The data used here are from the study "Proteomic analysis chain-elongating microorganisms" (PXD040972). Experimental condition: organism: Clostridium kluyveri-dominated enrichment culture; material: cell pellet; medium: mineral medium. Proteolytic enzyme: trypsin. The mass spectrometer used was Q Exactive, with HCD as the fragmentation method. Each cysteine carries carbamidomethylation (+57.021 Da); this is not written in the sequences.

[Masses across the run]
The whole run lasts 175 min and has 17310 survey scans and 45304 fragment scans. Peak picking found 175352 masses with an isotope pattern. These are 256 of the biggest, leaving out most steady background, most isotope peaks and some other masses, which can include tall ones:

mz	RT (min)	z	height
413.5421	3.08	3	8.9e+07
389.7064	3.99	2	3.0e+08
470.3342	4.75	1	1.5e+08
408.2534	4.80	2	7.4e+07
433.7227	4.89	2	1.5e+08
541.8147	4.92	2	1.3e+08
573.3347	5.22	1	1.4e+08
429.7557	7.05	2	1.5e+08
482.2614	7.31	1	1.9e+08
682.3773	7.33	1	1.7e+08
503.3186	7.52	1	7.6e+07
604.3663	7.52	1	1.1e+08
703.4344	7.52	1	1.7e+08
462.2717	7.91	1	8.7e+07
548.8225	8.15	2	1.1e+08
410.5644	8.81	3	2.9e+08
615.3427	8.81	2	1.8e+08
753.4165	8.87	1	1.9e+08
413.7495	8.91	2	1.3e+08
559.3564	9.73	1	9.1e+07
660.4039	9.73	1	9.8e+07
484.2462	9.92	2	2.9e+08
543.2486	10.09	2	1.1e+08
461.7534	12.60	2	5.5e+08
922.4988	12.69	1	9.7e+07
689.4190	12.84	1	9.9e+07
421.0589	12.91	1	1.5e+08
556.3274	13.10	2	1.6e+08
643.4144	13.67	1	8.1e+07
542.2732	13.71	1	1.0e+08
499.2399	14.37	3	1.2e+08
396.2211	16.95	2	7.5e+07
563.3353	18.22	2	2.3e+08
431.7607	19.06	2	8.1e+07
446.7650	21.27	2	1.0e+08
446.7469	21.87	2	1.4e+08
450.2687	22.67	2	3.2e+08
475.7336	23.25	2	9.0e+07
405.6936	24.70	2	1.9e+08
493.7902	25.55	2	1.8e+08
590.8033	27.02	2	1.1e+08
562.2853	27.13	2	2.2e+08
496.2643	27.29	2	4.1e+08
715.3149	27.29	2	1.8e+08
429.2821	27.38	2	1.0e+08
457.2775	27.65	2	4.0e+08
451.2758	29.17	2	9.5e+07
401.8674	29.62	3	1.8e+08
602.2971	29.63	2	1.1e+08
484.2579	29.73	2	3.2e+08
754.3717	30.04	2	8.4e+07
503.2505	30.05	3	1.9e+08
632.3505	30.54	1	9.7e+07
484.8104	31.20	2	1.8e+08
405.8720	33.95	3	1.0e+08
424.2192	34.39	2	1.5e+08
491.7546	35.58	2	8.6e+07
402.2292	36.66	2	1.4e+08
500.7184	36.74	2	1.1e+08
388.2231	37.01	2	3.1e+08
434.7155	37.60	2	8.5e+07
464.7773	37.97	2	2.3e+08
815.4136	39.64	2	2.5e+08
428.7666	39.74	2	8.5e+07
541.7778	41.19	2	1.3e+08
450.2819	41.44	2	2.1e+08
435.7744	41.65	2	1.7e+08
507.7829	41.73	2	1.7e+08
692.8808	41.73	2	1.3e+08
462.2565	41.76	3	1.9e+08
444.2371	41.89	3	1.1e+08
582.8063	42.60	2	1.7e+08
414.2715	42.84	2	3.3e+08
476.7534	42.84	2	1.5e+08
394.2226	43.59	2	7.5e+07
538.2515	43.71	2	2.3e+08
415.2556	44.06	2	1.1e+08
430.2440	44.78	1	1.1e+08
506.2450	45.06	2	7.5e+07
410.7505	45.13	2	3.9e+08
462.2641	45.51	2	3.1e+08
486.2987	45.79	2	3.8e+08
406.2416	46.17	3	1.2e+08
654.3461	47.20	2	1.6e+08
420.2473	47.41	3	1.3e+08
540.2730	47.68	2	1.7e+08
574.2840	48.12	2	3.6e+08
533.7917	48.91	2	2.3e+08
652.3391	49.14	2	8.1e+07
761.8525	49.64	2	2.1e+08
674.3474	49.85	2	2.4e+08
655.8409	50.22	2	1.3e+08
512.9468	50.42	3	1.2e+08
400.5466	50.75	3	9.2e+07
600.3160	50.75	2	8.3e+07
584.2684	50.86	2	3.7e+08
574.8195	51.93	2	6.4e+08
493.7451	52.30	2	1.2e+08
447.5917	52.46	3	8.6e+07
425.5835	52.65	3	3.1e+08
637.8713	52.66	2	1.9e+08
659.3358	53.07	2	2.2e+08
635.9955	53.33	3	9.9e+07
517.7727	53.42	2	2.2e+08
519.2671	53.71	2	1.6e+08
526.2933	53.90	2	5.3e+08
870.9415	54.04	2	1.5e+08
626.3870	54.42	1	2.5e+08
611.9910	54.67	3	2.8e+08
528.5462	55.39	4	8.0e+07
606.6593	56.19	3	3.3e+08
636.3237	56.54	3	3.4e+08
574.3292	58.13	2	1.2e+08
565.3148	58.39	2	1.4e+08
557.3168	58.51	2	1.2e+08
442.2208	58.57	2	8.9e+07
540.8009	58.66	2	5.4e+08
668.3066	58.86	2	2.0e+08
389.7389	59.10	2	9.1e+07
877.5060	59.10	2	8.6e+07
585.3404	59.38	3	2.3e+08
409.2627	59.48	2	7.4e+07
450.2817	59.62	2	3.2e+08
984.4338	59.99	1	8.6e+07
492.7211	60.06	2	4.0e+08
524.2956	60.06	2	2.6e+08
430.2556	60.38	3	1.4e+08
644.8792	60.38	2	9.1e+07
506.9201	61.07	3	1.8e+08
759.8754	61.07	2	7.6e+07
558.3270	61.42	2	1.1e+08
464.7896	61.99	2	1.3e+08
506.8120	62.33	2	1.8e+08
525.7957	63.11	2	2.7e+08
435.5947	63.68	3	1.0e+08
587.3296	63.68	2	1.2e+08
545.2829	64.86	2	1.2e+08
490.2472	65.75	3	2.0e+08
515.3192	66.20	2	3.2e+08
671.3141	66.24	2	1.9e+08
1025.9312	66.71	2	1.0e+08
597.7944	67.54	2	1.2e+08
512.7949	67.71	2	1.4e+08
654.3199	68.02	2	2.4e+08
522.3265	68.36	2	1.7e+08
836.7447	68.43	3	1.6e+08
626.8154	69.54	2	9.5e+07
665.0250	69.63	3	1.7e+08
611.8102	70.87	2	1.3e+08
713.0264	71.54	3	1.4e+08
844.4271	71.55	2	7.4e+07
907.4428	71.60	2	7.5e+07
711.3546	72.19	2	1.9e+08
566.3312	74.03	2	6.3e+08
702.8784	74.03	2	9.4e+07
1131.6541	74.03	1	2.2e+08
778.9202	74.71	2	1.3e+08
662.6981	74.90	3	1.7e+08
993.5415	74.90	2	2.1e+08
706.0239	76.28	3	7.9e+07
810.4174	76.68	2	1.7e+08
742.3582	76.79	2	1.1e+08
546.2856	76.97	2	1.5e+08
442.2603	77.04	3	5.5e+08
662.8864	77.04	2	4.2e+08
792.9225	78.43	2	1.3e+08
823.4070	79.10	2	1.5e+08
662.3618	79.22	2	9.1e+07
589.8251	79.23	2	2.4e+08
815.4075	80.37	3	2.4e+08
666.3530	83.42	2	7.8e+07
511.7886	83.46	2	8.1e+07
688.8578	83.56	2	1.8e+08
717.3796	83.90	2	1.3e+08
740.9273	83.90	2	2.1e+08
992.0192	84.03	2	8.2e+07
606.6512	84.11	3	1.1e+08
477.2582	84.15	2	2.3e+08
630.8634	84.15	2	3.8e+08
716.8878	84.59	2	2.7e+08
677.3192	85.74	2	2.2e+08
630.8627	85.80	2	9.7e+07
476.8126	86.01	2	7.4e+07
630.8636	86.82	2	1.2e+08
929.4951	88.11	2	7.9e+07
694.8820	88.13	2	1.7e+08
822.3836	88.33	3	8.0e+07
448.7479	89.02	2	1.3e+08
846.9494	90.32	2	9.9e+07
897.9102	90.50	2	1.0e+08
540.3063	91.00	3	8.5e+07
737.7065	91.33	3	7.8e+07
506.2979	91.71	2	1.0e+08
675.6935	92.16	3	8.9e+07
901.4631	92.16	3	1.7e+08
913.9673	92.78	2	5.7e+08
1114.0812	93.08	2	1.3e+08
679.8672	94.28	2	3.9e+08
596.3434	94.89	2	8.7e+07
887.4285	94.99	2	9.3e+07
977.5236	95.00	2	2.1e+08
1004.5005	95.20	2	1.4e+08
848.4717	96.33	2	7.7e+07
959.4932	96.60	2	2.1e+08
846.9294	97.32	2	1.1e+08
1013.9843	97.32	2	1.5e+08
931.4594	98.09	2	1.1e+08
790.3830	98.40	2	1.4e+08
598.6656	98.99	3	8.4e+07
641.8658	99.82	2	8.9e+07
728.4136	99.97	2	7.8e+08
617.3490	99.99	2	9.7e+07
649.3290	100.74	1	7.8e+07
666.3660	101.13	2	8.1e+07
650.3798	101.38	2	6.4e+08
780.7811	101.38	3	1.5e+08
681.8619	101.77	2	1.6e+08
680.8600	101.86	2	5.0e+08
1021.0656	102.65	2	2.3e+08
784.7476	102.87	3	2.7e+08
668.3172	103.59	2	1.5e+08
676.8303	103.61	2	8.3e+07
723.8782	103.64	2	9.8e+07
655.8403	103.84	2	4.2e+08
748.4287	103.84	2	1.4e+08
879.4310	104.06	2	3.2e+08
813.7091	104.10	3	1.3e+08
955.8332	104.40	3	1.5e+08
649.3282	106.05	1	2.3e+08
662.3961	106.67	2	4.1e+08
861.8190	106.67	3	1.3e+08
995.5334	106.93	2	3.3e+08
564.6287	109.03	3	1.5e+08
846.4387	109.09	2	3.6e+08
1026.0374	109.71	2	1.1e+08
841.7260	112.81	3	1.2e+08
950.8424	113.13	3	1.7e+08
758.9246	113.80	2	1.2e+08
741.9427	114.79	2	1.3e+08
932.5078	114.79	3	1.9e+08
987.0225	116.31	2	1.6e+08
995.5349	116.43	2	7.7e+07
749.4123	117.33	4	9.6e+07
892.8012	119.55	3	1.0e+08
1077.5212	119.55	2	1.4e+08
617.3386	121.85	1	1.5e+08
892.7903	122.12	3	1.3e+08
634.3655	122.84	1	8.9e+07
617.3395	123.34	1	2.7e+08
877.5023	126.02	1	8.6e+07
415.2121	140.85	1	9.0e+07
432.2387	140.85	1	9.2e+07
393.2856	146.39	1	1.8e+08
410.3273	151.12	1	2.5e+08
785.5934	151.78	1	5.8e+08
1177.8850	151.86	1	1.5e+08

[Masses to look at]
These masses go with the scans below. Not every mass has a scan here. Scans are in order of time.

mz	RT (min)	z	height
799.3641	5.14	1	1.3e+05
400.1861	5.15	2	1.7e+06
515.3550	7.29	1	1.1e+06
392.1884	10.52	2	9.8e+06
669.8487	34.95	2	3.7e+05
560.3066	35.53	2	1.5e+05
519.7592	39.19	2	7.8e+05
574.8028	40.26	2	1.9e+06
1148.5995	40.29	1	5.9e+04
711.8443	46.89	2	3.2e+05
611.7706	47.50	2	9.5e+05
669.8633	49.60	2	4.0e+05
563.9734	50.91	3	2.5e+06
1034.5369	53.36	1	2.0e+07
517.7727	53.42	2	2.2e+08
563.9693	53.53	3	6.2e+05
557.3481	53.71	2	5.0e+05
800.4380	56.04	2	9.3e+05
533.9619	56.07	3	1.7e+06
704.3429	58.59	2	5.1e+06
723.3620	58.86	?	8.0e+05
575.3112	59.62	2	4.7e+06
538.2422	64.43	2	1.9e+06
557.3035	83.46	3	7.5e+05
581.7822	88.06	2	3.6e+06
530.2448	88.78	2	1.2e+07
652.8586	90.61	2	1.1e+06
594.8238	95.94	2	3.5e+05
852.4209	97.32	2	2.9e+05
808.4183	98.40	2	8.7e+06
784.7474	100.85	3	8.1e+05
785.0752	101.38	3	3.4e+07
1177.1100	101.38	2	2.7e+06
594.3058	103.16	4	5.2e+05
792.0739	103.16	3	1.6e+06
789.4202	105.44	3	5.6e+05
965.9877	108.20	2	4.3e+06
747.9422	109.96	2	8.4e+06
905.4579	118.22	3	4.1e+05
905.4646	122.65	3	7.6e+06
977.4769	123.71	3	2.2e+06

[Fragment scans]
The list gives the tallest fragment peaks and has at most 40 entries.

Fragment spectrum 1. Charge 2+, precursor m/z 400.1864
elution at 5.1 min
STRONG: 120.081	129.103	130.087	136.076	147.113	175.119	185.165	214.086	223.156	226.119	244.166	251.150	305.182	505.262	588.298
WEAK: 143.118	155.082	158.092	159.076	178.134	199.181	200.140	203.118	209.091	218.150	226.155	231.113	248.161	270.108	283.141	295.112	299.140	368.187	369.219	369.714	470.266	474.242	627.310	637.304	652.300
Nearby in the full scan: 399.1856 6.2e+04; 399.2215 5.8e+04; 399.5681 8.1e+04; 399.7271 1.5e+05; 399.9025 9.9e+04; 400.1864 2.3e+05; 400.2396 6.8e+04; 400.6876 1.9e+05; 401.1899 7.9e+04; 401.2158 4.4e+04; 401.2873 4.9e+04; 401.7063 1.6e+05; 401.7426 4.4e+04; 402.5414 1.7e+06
Candidates:
#1 FM[+15.9949]AESAK (very strong, 99%)
Ions assigned:
120.081: immonium F
129.103: y1-18
130.087: y1-17
147.113: y1
200.140: y2-18
218.150: y2
231.113: b2-64
295.112: b2
305.182: y3
368.187: p-64^2
505.262: y5
588.298: y6-64
652.300: y6

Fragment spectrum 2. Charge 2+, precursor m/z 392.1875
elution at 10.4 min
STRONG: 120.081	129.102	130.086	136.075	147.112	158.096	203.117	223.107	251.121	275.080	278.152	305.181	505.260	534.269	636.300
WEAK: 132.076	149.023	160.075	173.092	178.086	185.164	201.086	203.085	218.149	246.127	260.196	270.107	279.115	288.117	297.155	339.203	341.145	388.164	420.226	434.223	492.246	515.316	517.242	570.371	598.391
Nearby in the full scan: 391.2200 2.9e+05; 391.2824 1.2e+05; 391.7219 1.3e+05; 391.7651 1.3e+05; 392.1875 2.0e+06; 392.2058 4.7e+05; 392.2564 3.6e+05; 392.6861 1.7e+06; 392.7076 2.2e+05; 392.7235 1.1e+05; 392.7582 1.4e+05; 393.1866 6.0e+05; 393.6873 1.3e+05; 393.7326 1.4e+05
Against scan 1, this peptide measures about 16.00 Da lighter. Shared peaks include that scan's y1, y2, y3 and y5. Shifted by that mass: that scan's b2 to 279.115, y6 to 636.300.
Candidates:
#1 FMAESAK (very strong, 99%)
Ions assigned:
120.081: immonium F
129.102: y1-18
130.086: y1-17
147.112: y1
218.149: y2
251.121: a2
270.107: int AES-18
279.115: b2
288.117: int AES
305.181: y3
434.223: y4
505.260: y5
636.300: y6

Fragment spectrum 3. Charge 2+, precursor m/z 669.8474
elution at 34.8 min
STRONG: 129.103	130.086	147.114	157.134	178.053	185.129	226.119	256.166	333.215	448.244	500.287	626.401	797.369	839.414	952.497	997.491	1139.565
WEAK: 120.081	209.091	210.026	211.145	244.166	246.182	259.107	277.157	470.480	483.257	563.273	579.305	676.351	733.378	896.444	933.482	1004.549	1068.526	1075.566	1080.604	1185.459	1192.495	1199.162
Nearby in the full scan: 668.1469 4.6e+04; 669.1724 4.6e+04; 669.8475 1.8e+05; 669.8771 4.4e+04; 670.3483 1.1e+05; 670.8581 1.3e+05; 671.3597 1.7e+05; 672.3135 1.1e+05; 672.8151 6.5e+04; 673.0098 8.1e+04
Candidates:
#1 GSNKLYIDDSVK (very strong, 99%)
Ions assigned:
129.103: y1-18
130.086: y1-17
147.114: y1
246.182: y2
259.107: b3
333.215: y3
448.244: y4
483.257: b5-17
500.287: b5
563.273: y5
676.351: y6
839.414: y7
952.497: y8
1080.604: y9

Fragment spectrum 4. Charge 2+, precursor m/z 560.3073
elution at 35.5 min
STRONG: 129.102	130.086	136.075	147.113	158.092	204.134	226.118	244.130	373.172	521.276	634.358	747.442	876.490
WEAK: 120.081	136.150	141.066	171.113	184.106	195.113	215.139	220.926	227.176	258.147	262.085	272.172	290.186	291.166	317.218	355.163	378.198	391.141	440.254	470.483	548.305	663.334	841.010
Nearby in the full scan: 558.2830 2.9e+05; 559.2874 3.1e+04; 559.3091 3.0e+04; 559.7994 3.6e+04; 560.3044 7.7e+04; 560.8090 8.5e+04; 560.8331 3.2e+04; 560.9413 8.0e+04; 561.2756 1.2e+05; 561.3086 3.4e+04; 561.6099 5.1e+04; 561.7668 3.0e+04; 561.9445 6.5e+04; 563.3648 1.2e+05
Candidates:
#1 DKEIITCLK (strong, 95%)
Ions assigned:
129.102: y1-18
130.086: y1-17
147.113: y1
226.118: b2-18
244.130: b2
291.166: b5-18^2
355.163: b3-18
373.172: b3
521.276: y4
634.358: y5
747.442: y6
876.490: y7

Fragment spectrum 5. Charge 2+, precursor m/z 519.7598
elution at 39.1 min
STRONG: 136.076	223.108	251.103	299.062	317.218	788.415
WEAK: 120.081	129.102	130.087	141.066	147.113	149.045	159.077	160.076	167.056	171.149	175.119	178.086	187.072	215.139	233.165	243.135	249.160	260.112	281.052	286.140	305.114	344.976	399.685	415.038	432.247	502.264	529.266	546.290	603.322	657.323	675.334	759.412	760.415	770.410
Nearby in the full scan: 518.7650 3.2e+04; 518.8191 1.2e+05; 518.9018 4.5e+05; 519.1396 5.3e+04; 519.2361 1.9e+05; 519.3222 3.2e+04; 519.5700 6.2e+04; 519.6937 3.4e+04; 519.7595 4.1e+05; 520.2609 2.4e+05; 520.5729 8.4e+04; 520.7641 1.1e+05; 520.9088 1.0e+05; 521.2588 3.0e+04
Candidates:
#1 SYLENN[+0.9840]GIK (very strong, 99%)
Ions assigned:
129.102: y1-18
130.087: y1-17
136.076: immonium Y
147.113: y1
215.139: int LE-28
223.108: a2
243.135: int LE
251.103: b2
286.140: int N[+0.9840]GI
317.218: y3
432.247: y4
529.266: y5-17
546.290: y5
657.323: y6-18
675.334: y6
770.410: y7-18
788.415: y7

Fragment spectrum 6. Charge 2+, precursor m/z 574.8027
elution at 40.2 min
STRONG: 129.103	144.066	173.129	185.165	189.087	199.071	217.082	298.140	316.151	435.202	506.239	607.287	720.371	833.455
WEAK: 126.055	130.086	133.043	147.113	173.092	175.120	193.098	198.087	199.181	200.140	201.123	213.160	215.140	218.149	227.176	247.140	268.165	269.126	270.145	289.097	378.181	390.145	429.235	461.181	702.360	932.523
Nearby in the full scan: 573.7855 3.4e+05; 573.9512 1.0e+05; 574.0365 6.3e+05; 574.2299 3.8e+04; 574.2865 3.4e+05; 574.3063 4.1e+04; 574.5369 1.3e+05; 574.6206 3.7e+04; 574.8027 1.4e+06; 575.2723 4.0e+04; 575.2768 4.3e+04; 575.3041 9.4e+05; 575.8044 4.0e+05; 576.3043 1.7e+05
Candidates:
#1 DTVILTAGCAK (very strong, 99%)
Ions assigned:
129.103: y1-18
130.086: y1-17
133.043: immonium C(cam)
147.113: y1
173.092: int TA
185.165: int VI-28
189.087: a2
199.071: b2-18
199.181: int IL-28
200.140: y2-18
201.123: y2-17
213.160: int VI
215.140: int LT
217.082: b2
218.149: y2
227.176: int IL
289.097: int AGC
298.140: b3-18
316.151: b3
378.181: y3
390.145: int TAGC
429.235: b4
435.202: y4
506.239: y5
607.287: y6
702.360: y7-18
720.371: y7
833.455: y8
932.523: y9

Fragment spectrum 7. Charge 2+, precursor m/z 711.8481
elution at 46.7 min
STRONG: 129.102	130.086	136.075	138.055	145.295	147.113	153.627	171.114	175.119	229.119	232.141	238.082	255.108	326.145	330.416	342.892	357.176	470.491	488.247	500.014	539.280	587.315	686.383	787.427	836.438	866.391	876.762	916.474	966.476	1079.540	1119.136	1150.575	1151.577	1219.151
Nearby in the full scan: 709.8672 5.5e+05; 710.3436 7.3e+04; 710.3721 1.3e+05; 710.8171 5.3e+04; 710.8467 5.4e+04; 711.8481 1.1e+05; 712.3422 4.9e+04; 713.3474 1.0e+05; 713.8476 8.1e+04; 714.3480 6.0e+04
Candidates:
#1 NGTAYETVVPSER (very strong, 99%)
Ions assigned:
136.075: immonium Y
175.119: y1
255.108: b3-18
326.145: b4-18
488.247: y4
587.315: y5
686.383: y6
787.427: y7
916.474: y8
1079.540: y9
1150.575: y10
1151.577: y10 iso1

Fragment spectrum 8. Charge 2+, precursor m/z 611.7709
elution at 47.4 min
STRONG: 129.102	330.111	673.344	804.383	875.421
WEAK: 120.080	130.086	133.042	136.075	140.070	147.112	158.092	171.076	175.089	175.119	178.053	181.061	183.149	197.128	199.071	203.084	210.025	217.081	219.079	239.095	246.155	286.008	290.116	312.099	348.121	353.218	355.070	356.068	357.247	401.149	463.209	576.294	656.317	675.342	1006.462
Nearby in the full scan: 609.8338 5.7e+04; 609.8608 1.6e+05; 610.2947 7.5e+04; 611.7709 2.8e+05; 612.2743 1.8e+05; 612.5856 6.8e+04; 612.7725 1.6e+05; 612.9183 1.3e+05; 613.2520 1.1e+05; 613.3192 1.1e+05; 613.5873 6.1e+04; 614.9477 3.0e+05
Candidates:
#1 ESMAMPIQCR (very strong, 99%)
Ions assigned:
133.042: immonium C(cam)
158.092: y1-17
175.089: int MA-28
175.119: y1
199.071: b2-18
203.084: int MA
217.081: b2
219.079: int SM
290.116: int SMA
330.111: b3-18
348.121: b3
401.149: b4-18
463.209: y3
576.294: y4
656.317: y5-17
673.344: y5
804.383: y6
875.421: y7
1006.462: y8

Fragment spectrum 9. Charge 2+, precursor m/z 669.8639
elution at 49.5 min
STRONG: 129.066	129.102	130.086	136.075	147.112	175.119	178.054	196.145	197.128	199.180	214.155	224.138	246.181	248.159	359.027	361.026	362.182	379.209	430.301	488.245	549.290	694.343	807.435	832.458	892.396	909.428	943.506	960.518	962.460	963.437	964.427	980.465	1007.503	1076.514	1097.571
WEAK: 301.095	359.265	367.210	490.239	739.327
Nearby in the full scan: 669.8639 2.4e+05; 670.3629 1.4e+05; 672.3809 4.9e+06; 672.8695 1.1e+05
Candidates:
#1 QIHQCIEALVK (very strong, 99%)
Ions assigned:
129.102: y1-18
130.086: y1-17
147.112: y1
214.155: a2
224.138: b2-18
246.181: y2
359.265: y3
362.182: b3-17
379.209: b3
430.301: y4
490.239: b4-17
549.290: y9^2
832.458: y7
892.396: b7-17
909.428: b7
960.518: y8
962.460: b8-18
963.437: b8-17
980.465: b8
1076.514: b9-17
1097.571: y9

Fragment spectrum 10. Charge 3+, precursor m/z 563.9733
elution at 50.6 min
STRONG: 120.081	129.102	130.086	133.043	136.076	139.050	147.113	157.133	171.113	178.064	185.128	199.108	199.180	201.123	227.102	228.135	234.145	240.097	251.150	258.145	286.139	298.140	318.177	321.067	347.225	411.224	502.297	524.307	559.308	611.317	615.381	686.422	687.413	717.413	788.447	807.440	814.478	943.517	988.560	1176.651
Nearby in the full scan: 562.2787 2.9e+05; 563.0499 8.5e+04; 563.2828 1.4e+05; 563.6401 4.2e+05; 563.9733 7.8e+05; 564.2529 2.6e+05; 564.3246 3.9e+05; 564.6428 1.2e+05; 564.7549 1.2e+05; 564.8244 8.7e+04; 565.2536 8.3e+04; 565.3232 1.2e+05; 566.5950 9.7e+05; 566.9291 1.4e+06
Candidates:
#1 IGDINSTTVTKPDLSK picked at isotope +1 (very strong, 98%)
Ions assigned:
129.102: y1-18
130.086: y1-17
147.113: y1
171.113: b2
234.145: y2
258.145: a3
286.139: b3
347.225: y3
559.308: y5
687.413: y6
788.447: y7
988.560: y9
1176.651: y11

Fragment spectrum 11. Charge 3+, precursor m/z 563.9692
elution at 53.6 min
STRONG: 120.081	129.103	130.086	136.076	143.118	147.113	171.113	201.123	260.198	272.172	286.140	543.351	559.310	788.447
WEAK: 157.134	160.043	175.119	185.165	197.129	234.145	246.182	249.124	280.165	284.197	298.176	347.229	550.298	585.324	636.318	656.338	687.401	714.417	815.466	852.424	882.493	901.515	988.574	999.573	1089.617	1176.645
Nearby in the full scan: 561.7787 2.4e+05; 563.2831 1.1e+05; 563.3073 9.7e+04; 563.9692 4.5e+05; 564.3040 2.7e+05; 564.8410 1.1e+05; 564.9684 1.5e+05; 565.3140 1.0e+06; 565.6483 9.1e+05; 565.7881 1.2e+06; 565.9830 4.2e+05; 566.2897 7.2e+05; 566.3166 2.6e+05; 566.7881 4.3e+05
Candidates:
#1 IGDIN[+0.9840]STTVTKPDLSK (moderate, 80%)
#2 IGDINSTTVTKPDLSK picked at isotope +1 (very weak, 10%)
A deamidated peptide is hard to tell from a heavier isotope of the unmodified one.
Ions assigned, taking the likeliest candidate:
129.103: y1-18
130.086: y1-17
143.118: a2
147.113: y1
171.113: b2
234.145: y2
286.140: b3
347.229: y3
559.310: y5
687.401: y6
788.447: y7
988.574: y9
1089.617: y10
1176.645: y11

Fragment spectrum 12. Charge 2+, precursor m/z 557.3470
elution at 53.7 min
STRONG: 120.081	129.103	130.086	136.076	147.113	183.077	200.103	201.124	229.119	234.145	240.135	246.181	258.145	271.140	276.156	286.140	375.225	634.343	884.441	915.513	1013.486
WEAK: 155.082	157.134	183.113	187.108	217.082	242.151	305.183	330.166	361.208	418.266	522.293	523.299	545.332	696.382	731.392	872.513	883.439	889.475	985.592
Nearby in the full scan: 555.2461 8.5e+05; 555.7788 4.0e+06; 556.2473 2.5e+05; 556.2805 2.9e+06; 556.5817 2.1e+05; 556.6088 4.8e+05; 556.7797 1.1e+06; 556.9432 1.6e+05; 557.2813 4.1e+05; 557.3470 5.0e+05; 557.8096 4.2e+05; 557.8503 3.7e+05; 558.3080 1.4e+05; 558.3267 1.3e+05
Candidates:
#1 KLEILQIEK (very strong, 99%)
Ions assigned:
129.103: y1-18
130.086: y1-17
147.113: y1
234.145: b4-17^2
258.145: y2-18
276.156: y2
872.513: y7
985.592: y8

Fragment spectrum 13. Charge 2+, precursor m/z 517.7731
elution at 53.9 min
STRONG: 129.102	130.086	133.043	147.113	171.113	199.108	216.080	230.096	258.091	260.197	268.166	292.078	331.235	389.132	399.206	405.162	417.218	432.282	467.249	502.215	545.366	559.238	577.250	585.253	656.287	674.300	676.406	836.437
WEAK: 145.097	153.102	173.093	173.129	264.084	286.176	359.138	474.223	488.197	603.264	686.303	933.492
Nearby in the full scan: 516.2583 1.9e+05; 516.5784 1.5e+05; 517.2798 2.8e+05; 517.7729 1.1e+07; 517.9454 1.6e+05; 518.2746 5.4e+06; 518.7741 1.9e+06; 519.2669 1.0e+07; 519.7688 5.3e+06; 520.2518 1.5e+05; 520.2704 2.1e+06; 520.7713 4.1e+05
Candidates:
#1 TPCMLTAIK (very strong, 99%)
Ions assigned:
129.102: y1-18
130.086: y1-17
133.043: immonium C(cam)
145.097: int TA-28
147.113: y1
171.113: a2
173.093: int TA
199.108: b2
230.096: int PC-28
258.091: int PC
260.197: y2
264.084: int CM-28
268.166: int LTA-18
286.176: int LTA
292.078: int CM
331.235: y3
359.138: b3
389.132: int PCM
405.162: int CML
417.218: int MLTA
432.282: y4
467.249: y8^2
502.215: int PCML
545.366: y5
585.253: b5-18
603.264: b5
674.300: int PCMLTA
676.406: y6
686.303: b6-18
836.437: y7
933.492: y8

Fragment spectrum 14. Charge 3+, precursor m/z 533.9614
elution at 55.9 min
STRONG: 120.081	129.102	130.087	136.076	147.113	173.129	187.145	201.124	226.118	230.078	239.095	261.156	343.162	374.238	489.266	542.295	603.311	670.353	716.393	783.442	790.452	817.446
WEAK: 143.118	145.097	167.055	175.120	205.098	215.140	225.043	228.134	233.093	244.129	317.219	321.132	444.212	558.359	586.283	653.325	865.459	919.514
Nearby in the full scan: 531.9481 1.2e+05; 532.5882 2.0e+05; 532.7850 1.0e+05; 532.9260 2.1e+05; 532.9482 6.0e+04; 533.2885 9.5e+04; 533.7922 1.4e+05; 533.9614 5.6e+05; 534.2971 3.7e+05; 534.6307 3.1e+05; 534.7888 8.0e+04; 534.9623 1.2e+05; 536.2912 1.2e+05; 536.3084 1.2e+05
Candidates:
#1 KALNDAGLTINDINK (very strong, 99%)
Ions assigned:
129.102: y1-18
130.087: y1-17
147.113: y1
244.129: y2-17
261.156: y2
343.162: int LND
374.238: y3
444.212: int TIND
489.266: y4
542.295: b5
586.283: y5-17
603.311: y5
653.325: b7-17
670.353: b7
716.393: y6
783.442: b8
817.446: y7

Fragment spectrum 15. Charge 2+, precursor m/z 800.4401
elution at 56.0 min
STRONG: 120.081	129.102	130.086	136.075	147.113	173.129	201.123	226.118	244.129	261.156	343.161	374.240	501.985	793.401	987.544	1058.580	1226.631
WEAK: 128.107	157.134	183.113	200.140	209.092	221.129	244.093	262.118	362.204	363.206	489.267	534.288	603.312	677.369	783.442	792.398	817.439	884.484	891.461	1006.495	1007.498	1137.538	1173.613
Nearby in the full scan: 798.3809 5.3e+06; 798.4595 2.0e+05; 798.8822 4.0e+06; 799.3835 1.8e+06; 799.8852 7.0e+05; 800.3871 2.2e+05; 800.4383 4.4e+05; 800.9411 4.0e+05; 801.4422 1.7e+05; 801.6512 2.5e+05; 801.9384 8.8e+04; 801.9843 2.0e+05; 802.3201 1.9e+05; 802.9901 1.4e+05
The same neutral mass as scan 14, in a different charge state and at about the same time. Recurring here: scan 14's b8, y1, y2, y3, y4, y5 and y7.
Candidates:
#1 KALNDAGLTINDINK (very strong, 99%)
Ions assigned:
129.102: y1-18
130.086: y1-17
147.113: y1
183.113: b2-17
200.140: b2
244.093: int DAG
244.129: y2-17
261.156: y2
343.161: int LND
374.240: y3
489.267: y4
603.312: y5
783.442: b8
817.439: y7
884.484: b9
987.544: y9
1058.580: y10
1173.613: y11
1226.631: b12

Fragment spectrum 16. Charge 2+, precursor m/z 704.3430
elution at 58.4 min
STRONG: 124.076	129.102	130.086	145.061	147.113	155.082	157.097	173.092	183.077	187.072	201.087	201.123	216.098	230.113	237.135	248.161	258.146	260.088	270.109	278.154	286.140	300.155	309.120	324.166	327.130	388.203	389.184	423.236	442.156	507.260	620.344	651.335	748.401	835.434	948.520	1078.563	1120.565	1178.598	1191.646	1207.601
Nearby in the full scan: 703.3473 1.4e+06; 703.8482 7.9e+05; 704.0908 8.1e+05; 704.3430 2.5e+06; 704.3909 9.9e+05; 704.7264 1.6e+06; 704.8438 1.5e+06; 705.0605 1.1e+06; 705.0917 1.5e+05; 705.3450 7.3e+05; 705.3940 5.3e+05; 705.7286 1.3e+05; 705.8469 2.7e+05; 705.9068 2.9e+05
Candidates:
#1 EASGDISQITQMK (moderate, 75%)
#2 none of these (very weak, 25%)
Ions assigned:
129.102: y1-18
130.086: y1-17
145.061: int SG
147.113: y1
173.092: a2
183.077: b2-18
201.087: b2
201.123: int IS
216.098: int SQ
230.113: int TQ
260.088: int SGD
270.109: b3-18
278.154: y2
286.140: int GDI
327.130: b4-18
388.203: y3-18
389.184: y3-17
442.156: b5-18
507.260: y4
620.344: y5
748.401: y6
835.434: y7
948.520: y8
1120.565: y10
1207.601: y11

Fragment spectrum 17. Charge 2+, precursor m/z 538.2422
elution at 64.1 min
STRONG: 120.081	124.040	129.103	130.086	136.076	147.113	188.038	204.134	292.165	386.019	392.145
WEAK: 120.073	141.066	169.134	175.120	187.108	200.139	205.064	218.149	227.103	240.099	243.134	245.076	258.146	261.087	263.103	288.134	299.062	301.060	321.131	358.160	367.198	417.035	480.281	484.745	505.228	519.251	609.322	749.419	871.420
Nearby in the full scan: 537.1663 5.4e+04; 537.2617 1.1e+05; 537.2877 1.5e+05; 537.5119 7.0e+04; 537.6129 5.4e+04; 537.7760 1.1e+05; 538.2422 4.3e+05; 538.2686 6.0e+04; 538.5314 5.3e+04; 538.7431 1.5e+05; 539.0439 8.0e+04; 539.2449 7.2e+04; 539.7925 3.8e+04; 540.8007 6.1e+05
Candidates:
#1 GM[+15.9949]FDELYKG (very strong, 99%)
Ions assigned:
120.081: immonium F
136.076: immonium Y
141.066: b2-64
187.108: y2-17
204.134: y2
205.064: b2
288.134: b3-64
358.160: int DEL
367.198: y3
392.145: int FDE
480.281: y4
505.228: int FDEL
609.322: y5
871.420: y7

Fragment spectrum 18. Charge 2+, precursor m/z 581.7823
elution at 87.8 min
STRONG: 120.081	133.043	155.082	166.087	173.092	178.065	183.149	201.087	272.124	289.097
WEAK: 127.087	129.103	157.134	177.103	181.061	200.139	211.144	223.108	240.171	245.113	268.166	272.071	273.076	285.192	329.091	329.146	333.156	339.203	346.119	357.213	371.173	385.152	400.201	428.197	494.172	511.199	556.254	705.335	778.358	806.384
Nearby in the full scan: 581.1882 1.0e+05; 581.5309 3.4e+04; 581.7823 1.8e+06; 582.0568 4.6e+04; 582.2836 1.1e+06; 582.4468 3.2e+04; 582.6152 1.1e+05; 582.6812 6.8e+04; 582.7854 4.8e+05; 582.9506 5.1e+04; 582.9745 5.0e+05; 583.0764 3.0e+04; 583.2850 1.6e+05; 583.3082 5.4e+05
Candidates:
#1 AEAIGPICQGF (very strong, 99%)
Ions assigned:
120.081: immonium F
127.087: int GP-28
133.043: immonium C(cam)
155.082: int GP
166.087: y1
173.092: a2
183.149: int PI-28
201.087: b2
211.144: int PI
223.108: y2
268.166: int IGP
272.124: b3
289.097: int CQ
333.156: y3-18
339.203: int AIGP
346.119: int CQG
371.173: int PIC
428.197: int GPIC
494.172: y4-17
511.199: y4
556.254: int PICQG
778.358: y7

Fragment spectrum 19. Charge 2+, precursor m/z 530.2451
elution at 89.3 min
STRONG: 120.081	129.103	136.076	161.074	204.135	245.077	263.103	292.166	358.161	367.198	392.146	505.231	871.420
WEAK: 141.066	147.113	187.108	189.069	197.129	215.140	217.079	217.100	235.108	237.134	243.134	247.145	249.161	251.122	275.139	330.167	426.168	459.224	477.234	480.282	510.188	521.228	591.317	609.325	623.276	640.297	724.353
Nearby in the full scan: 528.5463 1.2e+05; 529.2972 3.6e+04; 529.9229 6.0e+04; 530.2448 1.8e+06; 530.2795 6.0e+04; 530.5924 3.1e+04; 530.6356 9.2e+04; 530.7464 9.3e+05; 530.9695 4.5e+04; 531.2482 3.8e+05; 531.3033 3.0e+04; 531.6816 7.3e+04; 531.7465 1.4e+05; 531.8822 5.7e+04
Against scan 17, the neutral mass is about 15.99 Da lighter. Recurring here: that scan's y2, y3, y4, y5 and y7. Moved by the same mass: that scan's b2 to 189.069.
Candidates:
#1 GMFDELYKG (very strong, 99%)
Ions assigned:
120.081: immonium F
136.076: immonium Y
161.074: a2
187.108: y2-17
189.069: b2
204.135: y2
215.140: int EL-28
235.108: int FD-28
243.134: int EL
245.077: int DE
263.103: int FD
292.166: int YK
358.161: int DEL
367.198: y3
392.146: int FDE
480.282: y4
505.231: int FDEL
521.228: int DELY
591.317: y5-18
609.325: y5
724.353: y6
871.420: y7

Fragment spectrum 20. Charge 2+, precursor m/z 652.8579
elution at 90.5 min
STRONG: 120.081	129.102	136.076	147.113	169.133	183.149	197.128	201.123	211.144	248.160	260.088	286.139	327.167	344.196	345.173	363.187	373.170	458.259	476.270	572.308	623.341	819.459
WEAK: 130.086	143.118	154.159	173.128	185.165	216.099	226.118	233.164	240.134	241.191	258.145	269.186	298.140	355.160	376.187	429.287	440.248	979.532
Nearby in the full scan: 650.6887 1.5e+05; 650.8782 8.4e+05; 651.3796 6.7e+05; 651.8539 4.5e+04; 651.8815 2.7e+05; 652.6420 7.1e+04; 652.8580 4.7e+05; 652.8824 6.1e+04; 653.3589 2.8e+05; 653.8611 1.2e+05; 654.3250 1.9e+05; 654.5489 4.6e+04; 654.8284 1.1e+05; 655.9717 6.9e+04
Candidates:
#1 LSDGIPVFIDTK (very strong, 99%)
Ions assigned:
120.081: immonium F
129.102: y1-18
130.086: y1-17
147.113: y1
169.133: int PV-28
173.128: a2
183.149: int IP-28
197.128: int PV
201.123: b2
211.144: int IP
248.160: y2
260.088: int SDG
286.139: int DGI
298.140: b3-18
344.196: int PVF
345.173: y3-18
355.160: b4-18
363.187: y3
373.170: b4
376.187: int FID
458.259: y4-18
476.270: y4
572.308: int PVFID
623.341: y5
819.459: y7

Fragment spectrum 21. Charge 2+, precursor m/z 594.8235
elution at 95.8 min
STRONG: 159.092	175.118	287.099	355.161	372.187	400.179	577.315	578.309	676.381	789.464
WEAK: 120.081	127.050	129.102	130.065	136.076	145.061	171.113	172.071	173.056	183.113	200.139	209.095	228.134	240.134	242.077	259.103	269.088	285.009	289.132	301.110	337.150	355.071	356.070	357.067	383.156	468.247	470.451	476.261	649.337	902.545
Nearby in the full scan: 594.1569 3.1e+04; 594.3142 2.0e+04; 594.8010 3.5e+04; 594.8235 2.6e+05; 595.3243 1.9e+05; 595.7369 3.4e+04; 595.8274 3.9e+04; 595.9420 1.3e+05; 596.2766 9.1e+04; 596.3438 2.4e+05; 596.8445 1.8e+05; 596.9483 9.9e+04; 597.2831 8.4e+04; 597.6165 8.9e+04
Candidates:
#1 N[+0.9840]GNILVTAVMR (strong, 85%)
#2 NGN[+0.9840]ILVTAVMR (very weak, 10%)
The fragments leave the site open.
Ions assigned, taking the likeliest candidate:
145.061: a2
171.113: int AV
172.071: int GN
173.056: b2
175.118: y1
200.139: int NI-28
228.134: int NI
259.103: a3
269.088: b3-18
287.099: b3
289.132: y2-17
372.187: a4
383.156: b4-17
400.179: b4
476.261: y4
577.315: y5
676.381: y6
789.464: y7
902.545: y8

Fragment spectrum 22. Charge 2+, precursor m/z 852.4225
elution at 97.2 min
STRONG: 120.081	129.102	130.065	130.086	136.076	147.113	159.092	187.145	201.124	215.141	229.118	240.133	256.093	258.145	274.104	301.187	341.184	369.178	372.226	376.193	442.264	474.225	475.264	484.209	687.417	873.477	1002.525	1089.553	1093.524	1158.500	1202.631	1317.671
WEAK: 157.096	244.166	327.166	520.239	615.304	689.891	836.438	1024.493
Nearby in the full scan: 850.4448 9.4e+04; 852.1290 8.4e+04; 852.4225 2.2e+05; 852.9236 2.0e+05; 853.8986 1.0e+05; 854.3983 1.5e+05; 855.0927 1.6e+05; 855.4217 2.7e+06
Candidates:
#1 GDTIDISEADVIVSGGR (very strong, 99%)
Ions assigned:
187.145: int TI-28
201.124: int IS
215.141: int TI
229.118: int ID
256.093: b3-18
274.104: b3
369.178: b4-18
376.193: y4
475.264: y5
484.209: b5-18
615.304: b6
687.417: y7
873.477: y9
1002.525: y10
1089.553: y11
1202.631: y12
1317.671: y13

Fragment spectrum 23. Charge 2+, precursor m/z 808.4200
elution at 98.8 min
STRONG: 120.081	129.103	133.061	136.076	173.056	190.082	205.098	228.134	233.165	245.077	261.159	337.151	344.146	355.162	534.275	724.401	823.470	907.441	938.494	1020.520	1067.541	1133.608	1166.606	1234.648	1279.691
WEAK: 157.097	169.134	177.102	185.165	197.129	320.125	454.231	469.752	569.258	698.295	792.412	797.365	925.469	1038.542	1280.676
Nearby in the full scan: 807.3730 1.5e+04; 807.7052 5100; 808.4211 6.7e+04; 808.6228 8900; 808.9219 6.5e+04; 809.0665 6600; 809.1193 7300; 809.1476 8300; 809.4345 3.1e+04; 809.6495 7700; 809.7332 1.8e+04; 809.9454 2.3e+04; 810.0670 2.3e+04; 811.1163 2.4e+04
Candidates:
#1 AGIKPEQVDEVIFGN (very strong, 99%)
Ions assigned:
120.081: immonium F
133.061: y1
173.056: y2-17
177.102: int FG-28
190.082: y2
205.098: int FG
228.134: int QV
233.165: int IF-28
245.077: int DE
261.159: int IF
320.125: y3-17
337.151: y3
344.146: int VDE
355.162: int PEQ
454.231: int PEQV
469.752: b9^2
534.275: b10^2
569.258: int PEQVD
724.401: b7
823.470: b8
938.494: b9
1067.541: b10
1166.606: b11
1279.691: b12

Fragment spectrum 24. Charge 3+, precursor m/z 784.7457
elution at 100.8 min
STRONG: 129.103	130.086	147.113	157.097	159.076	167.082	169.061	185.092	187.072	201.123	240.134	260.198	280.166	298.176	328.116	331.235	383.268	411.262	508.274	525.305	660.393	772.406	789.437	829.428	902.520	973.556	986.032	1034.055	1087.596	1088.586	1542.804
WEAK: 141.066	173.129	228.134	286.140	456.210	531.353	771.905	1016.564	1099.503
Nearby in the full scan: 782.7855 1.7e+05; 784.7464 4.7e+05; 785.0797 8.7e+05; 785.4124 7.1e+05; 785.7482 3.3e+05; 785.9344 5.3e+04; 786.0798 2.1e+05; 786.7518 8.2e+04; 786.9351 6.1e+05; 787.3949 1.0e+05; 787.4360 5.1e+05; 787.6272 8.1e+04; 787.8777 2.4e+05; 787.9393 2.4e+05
Candidates:
#1 EGVPSIINPDDKNALEESIALK (very strong, 99%)
Ions assigned:
129.103: y1-18
130.086: y1-17
147.113: y1
157.097: int GV
159.076: a2
167.082: int PS-18
169.061: b2-18
173.129: int SI-28
185.092: int PS
187.072: b2
201.123: int SI
228.134: int IN
260.198: y2
280.166: int PSI-18
286.140: b3
298.176: int PSI
328.116: int PDD
331.235: y3
411.262: int PSII
456.210: int PDDK
525.305: int PSIIN
531.353: y5
660.393: y6
771.905: y14^2
772.406: y7-17
789.437: y7
902.520: y8
973.556: y9
1034.055: y19^2
1087.596: y10
1542.804: y14

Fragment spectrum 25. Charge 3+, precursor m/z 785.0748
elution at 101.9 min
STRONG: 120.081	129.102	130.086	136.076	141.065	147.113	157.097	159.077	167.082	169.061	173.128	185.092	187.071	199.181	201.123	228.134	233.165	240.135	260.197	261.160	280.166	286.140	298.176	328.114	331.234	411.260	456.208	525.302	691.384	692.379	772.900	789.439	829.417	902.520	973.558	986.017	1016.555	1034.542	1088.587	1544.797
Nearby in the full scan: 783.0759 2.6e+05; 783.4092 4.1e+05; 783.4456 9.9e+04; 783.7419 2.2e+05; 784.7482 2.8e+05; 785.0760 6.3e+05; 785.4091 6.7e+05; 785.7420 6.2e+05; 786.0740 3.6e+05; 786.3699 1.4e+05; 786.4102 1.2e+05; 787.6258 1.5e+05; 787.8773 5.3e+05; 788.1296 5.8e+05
Against scan 24, the neutral mass is about 0.99 Da heavier. The peaks in common include that scan's b2, b3, y1, y2, y3, y7, y8 and y9. Moved by the same mass, divided by the ion's charge: scan 24's y10 to 1088.587, y19^2 to 1034.542.
Candidates:
#1 EGVPSIINPDDKN[+0.9840]ALEESIALK (strong, 95%)
Ions assigned:
129.102: y1-18
130.086: y1-17
147.113: y1
159.077: a2
169.061: b2-18
187.071: b2
260.197: y2
280.166: int PSI-18
286.140: b3
298.176: int PSI
328.114: int PDD
331.234: y3
411.260: int PSII
456.208: int PDDK
525.302: int PSIIN
789.439: y7
829.417: y15^2
902.520: y8
973.558: y9
986.017: y18^2
1034.542: y19^2
1088.587: y10

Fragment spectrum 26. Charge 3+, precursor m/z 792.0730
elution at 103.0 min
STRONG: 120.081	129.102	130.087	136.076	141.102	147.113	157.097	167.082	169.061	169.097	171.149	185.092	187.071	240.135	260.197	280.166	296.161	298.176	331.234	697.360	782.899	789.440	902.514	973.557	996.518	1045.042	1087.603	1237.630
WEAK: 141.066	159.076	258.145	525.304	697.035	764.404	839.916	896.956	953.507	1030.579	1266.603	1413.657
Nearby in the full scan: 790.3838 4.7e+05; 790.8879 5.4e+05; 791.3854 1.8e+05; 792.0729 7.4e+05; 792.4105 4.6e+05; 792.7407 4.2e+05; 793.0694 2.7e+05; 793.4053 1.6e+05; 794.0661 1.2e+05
Relative to scan 24, the neutral mass is about 21.98 Da heavier. Recurring here: scan 24's b2, y1, y2, y3, y7, y8, y9 and y10. Shifted by that mass, divided by the ion's charge: that scan's y14^2 to 782.899, y19^2 to 1045.042.
Candidates:
#1 EGVPSIINPDDKNALEESIALK plus a sodium ion in place of a proton (+21.982 Da), site not determined (strong, 90%)
Ions assigned:
129.102: y1-18
130.087: y1-17
147.113: y1
157.097: int GV
159.076: a2
167.082: int PS-18
169.061: b2-18
185.092: int PS
187.071: b2
258.145: a3
260.197: y2
280.166: int PSI-18
298.176: int PSI
331.234: y3
525.304: int PSIIN
697.035: y19^3
782.899: y14^2
789.440: y7
839.916: y15^2
902.514: y8
973.557: y9
996.518: y18^2
1045.042: y19^2
1087.603: y10

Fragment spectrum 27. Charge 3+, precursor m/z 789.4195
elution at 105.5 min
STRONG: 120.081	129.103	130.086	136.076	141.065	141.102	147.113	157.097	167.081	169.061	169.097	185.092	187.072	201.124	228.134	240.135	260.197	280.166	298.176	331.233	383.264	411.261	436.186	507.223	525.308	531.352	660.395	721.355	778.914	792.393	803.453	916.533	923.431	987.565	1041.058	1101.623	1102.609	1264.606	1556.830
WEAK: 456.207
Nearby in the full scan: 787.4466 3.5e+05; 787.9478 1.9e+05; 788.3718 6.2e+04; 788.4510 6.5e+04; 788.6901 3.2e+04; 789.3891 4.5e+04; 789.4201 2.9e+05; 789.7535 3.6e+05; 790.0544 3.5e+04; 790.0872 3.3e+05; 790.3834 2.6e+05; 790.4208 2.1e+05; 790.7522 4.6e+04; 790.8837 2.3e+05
Relative to scan 24, the neutral mass is about 14.02 Da heavier. Recurring here: scan 24's b2, y1, y2, y3, y5 and y6. Moved by the same mass: scan 24's y7 to 803.453, y8 to 916.533, y9 to 987.565, y10 to 1101.623, y14 to 1556.830.
Candidates:
#1 EGVPSIINPDDKNALE[+14.0157]ESIALK (strong, 85%)
#2 none of these (very weak, 15%)
Ions assigned:
129.103: y1-18
130.086: y1-17
147.113: y1
169.061: b2-18
187.072: b2
260.197: y2
280.166: int PSI-18
298.176: int PSI
331.233: y3
411.261: int PSII
456.207: int PDDK
525.308: int PSIIN
531.352: y5
660.395: y6
778.914: y14^2
803.453: y7
916.533: y8
987.565: y9
1041.058: y19^2
1101.623: y10
1556.830: y14

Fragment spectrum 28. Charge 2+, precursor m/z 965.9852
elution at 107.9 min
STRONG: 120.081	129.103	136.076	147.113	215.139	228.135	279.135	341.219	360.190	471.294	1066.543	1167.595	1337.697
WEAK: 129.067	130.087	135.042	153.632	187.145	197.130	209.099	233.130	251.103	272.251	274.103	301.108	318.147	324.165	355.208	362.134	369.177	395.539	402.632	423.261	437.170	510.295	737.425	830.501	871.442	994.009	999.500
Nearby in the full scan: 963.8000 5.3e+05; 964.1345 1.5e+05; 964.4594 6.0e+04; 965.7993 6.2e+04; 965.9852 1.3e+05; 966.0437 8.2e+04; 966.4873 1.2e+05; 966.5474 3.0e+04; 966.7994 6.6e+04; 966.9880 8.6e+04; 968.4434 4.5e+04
Candidates:
#1 LTYSEGITVDDLNSYLK (very strong, 99%)
Ions assigned:
129.103: y1-18
130.087: y1-17
136.076: immonium Y
147.113: y1
187.145: a2
197.130: b2-18
215.139: b2
228.135: int LN
251.103: int YS
274.103: int SEG
360.190: b3-18
423.261: y3
437.170: int YSEG
510.295: y4
737.425: y6
1066.543: y9
1167.595: y10
1337.697: y12

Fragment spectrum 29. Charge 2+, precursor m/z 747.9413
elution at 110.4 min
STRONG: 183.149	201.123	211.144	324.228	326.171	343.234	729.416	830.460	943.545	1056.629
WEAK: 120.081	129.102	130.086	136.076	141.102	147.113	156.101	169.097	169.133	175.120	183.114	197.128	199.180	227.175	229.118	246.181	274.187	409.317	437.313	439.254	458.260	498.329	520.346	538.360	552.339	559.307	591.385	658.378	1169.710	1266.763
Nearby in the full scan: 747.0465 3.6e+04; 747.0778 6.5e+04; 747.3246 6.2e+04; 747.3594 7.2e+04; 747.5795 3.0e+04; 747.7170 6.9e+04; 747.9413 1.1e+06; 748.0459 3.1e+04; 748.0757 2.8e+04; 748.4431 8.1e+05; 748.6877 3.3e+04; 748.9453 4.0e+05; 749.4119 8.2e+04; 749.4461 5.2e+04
Candidates:
#1 DIPILITAVTDPVK (very strong, 99%)
Ions assigned:
129.102: y1-18
130.086: y1-17
147.113: y1
169.133: int PV-28
183.149: int IP-28
197.128: int PV
199.180: int IL-28
201.123: a2
211.144: int IP
227.175: int IL
229.118: b2
246.181: y2
324.228: int IPI
326.171: b3
343.234: y3
437.313: int IPIL
439.254: b4
458.260: y4
538.360: int PILIT
552.339: b5
559.307: y5
658.378: y6
729.416: y7
830.460: y8
943.545: y9
1056.629: y10
1169.710: y11
1266.763: y12

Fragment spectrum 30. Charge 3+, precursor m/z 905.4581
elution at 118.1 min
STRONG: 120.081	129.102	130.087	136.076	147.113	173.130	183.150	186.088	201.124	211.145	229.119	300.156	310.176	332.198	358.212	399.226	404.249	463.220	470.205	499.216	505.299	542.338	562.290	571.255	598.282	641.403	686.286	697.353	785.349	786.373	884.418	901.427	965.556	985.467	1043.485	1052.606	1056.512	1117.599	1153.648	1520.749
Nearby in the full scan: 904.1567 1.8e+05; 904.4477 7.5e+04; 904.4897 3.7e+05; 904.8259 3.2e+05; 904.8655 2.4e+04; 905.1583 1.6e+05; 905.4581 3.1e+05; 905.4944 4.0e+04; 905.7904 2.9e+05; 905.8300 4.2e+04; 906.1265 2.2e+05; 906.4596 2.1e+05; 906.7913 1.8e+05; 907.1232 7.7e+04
Candidates:
#1 IDALYVPTDNAVVSSIATVVN[+0.9840]TCYK (strong, 90%)
Ions assigned:
129.102: y1-18
130.087: y1-17
136.076: immonium Y
147.113: y1
186.088: int NA
201.124: a2
229.119: b2
300.156: b3
310.176: y2
463.220: int DALY
470.205: y3
499.216: int PTDNA
571.255: y4
598.282: int PTDNAV
686.286: y5
785.349: y6
884.418: y7
985.467: y8
1056.512: y9

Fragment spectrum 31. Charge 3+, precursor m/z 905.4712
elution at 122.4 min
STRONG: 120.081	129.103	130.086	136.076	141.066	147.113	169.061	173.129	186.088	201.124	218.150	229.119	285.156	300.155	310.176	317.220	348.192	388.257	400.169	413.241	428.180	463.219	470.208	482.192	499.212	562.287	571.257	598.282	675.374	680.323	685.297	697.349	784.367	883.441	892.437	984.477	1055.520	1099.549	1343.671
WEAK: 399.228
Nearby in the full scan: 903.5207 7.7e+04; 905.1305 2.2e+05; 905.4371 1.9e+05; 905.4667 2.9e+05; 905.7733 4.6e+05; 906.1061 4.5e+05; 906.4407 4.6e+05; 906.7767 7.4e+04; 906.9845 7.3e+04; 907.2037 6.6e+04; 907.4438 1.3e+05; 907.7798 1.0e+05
Candidates:
#1 IDALYVPTDNAVVSSIATVVNTCYK picked at isotope +1 (strong, 85%)
#2 IDALYVPTDN[+0.9840]AVVSSIATVVNTCYK (very weak, 5%)
A deamidated peptide is hard to tell from a heavier isotope of the unmodified one.
Ions assigned, taking the likeliest candidate:
129.103: y1-18
130.086: y1-17
136.076: immonium Y
147.113: y1
186.088: int NA
201.124: a2
229.119: b2
285.156: int NAV
300.155: b3
310.176: y2
348.192: int ALY
413.241: b4
428.180: int PTDN
463.219: int DALY
470.208: y3
499.212: int PTDNA
571.257: y4
598.282: int PTDNAV
675.374: b6
685.297: y5
784.367: y6
883.441: y7
984.477: y8
1055.520: y9

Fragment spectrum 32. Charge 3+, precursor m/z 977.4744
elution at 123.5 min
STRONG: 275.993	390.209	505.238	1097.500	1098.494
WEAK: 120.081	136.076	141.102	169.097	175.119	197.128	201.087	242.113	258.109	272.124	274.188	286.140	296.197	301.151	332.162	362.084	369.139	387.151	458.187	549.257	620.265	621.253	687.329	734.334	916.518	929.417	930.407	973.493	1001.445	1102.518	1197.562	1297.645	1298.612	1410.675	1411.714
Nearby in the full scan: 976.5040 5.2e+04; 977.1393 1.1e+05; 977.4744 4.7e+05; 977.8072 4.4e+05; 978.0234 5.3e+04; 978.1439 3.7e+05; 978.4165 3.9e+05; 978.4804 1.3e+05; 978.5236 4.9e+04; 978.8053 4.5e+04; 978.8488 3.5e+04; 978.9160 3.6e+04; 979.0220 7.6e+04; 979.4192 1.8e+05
Candidates:
#1 ADAEAYLGETVTQAVITVPAYFN[+0.9840]DSQR (very strong, 98%)
Ions assigned:
120.081: immonium F
136.076: immonium Y
141.102: int PA-28
169.097: int PA
175.119: y1
197.128: int VP
201.087: int AE
258.109: b3
272.124: int AEA
301.151: int TQA
332.162: int PAY
369.139: b4-18
387.151: b4
390.209: y3
458.187: b5
505.238: y4
620.265: y5
621.253: b6
734.334: b7
930.407: y7
1001.445: y8
1098.494: y9
1102.518: b11-18
1197.562: y10
1298.612: y11

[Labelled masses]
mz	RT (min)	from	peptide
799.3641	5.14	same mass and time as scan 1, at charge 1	FM[+15.9949]AESAK
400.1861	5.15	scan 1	FM[+15.9949]AESAK
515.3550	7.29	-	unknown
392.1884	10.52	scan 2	FMAESAK
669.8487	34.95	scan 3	GSNKLYIDDSVK
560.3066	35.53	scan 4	DKEIITCLK
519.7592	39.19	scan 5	SYLENN[+0.9840]GIK
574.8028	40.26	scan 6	DTVILTAGCAK
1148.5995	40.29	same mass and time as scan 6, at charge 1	DTVILTAGCAK
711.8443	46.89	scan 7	NGTAYETVVPSER
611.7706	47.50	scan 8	ESMAMPIQCR
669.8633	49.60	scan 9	QIHQCIEALVK
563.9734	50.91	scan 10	IGDINSTTVTKPDLSK picked at isotope +1
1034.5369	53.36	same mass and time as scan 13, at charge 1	TPCMLTAIK
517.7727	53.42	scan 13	TPCMLTAIK
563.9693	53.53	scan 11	IGDIN[+0.9840]STTVTKPDLSK (uncertain)
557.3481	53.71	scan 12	KLEILQIEK
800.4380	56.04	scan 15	KALNDAGLTINDINK
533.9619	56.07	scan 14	KALNDAGLTINDINK
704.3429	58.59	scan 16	EASGDISQITQMK (uncertain)
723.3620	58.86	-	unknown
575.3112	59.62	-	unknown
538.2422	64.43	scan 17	GM[+15.9949]FDELYKG
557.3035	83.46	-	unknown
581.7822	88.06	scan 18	AEAIGPICQGF
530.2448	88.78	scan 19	GMFDELYKG
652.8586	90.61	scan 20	LSDGIPVFIDTK
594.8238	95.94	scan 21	N[+0.9840]GNILVTAVMR (site uncertain)
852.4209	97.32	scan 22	GDTIDISEADVIVSGGR
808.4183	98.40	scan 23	AGIKPEQVDEVIFGN
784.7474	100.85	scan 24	EGVPSIINPDDKNALEESIALK
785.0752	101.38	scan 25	EGVPSIINPDDKN[+0.9840]ALEESIALK
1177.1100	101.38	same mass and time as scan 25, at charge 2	EGVPSIINPDDKN[+0.9840]ALEESIALK
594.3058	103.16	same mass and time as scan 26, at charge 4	EGVPSIINPDDKNALEESIALK, carrying a sodium ion in place of a proton (+21.982 Da) at an undetermined site
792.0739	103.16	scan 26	EGVPSIINPDDKNALEESIALK and a sodium ion in place of a proton (+21.982 Da), position not fixed by the fragments
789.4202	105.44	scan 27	EGVPSIINPDDKNALE[+14.0157]ESIALK
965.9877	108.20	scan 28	LTYSEGITVDDLNSYLK
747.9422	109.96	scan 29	DIPILITAVTDPVK
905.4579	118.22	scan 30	IDALYVPTDNAVVSSIATVVN[+0.9840]TCYK
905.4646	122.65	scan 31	IDALYVPTDNAVVSSIATVVNTCYK picked at isotope +1
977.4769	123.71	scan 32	ADAEAYLGETVTQAVITVPAYFN[+0.9840]DSQR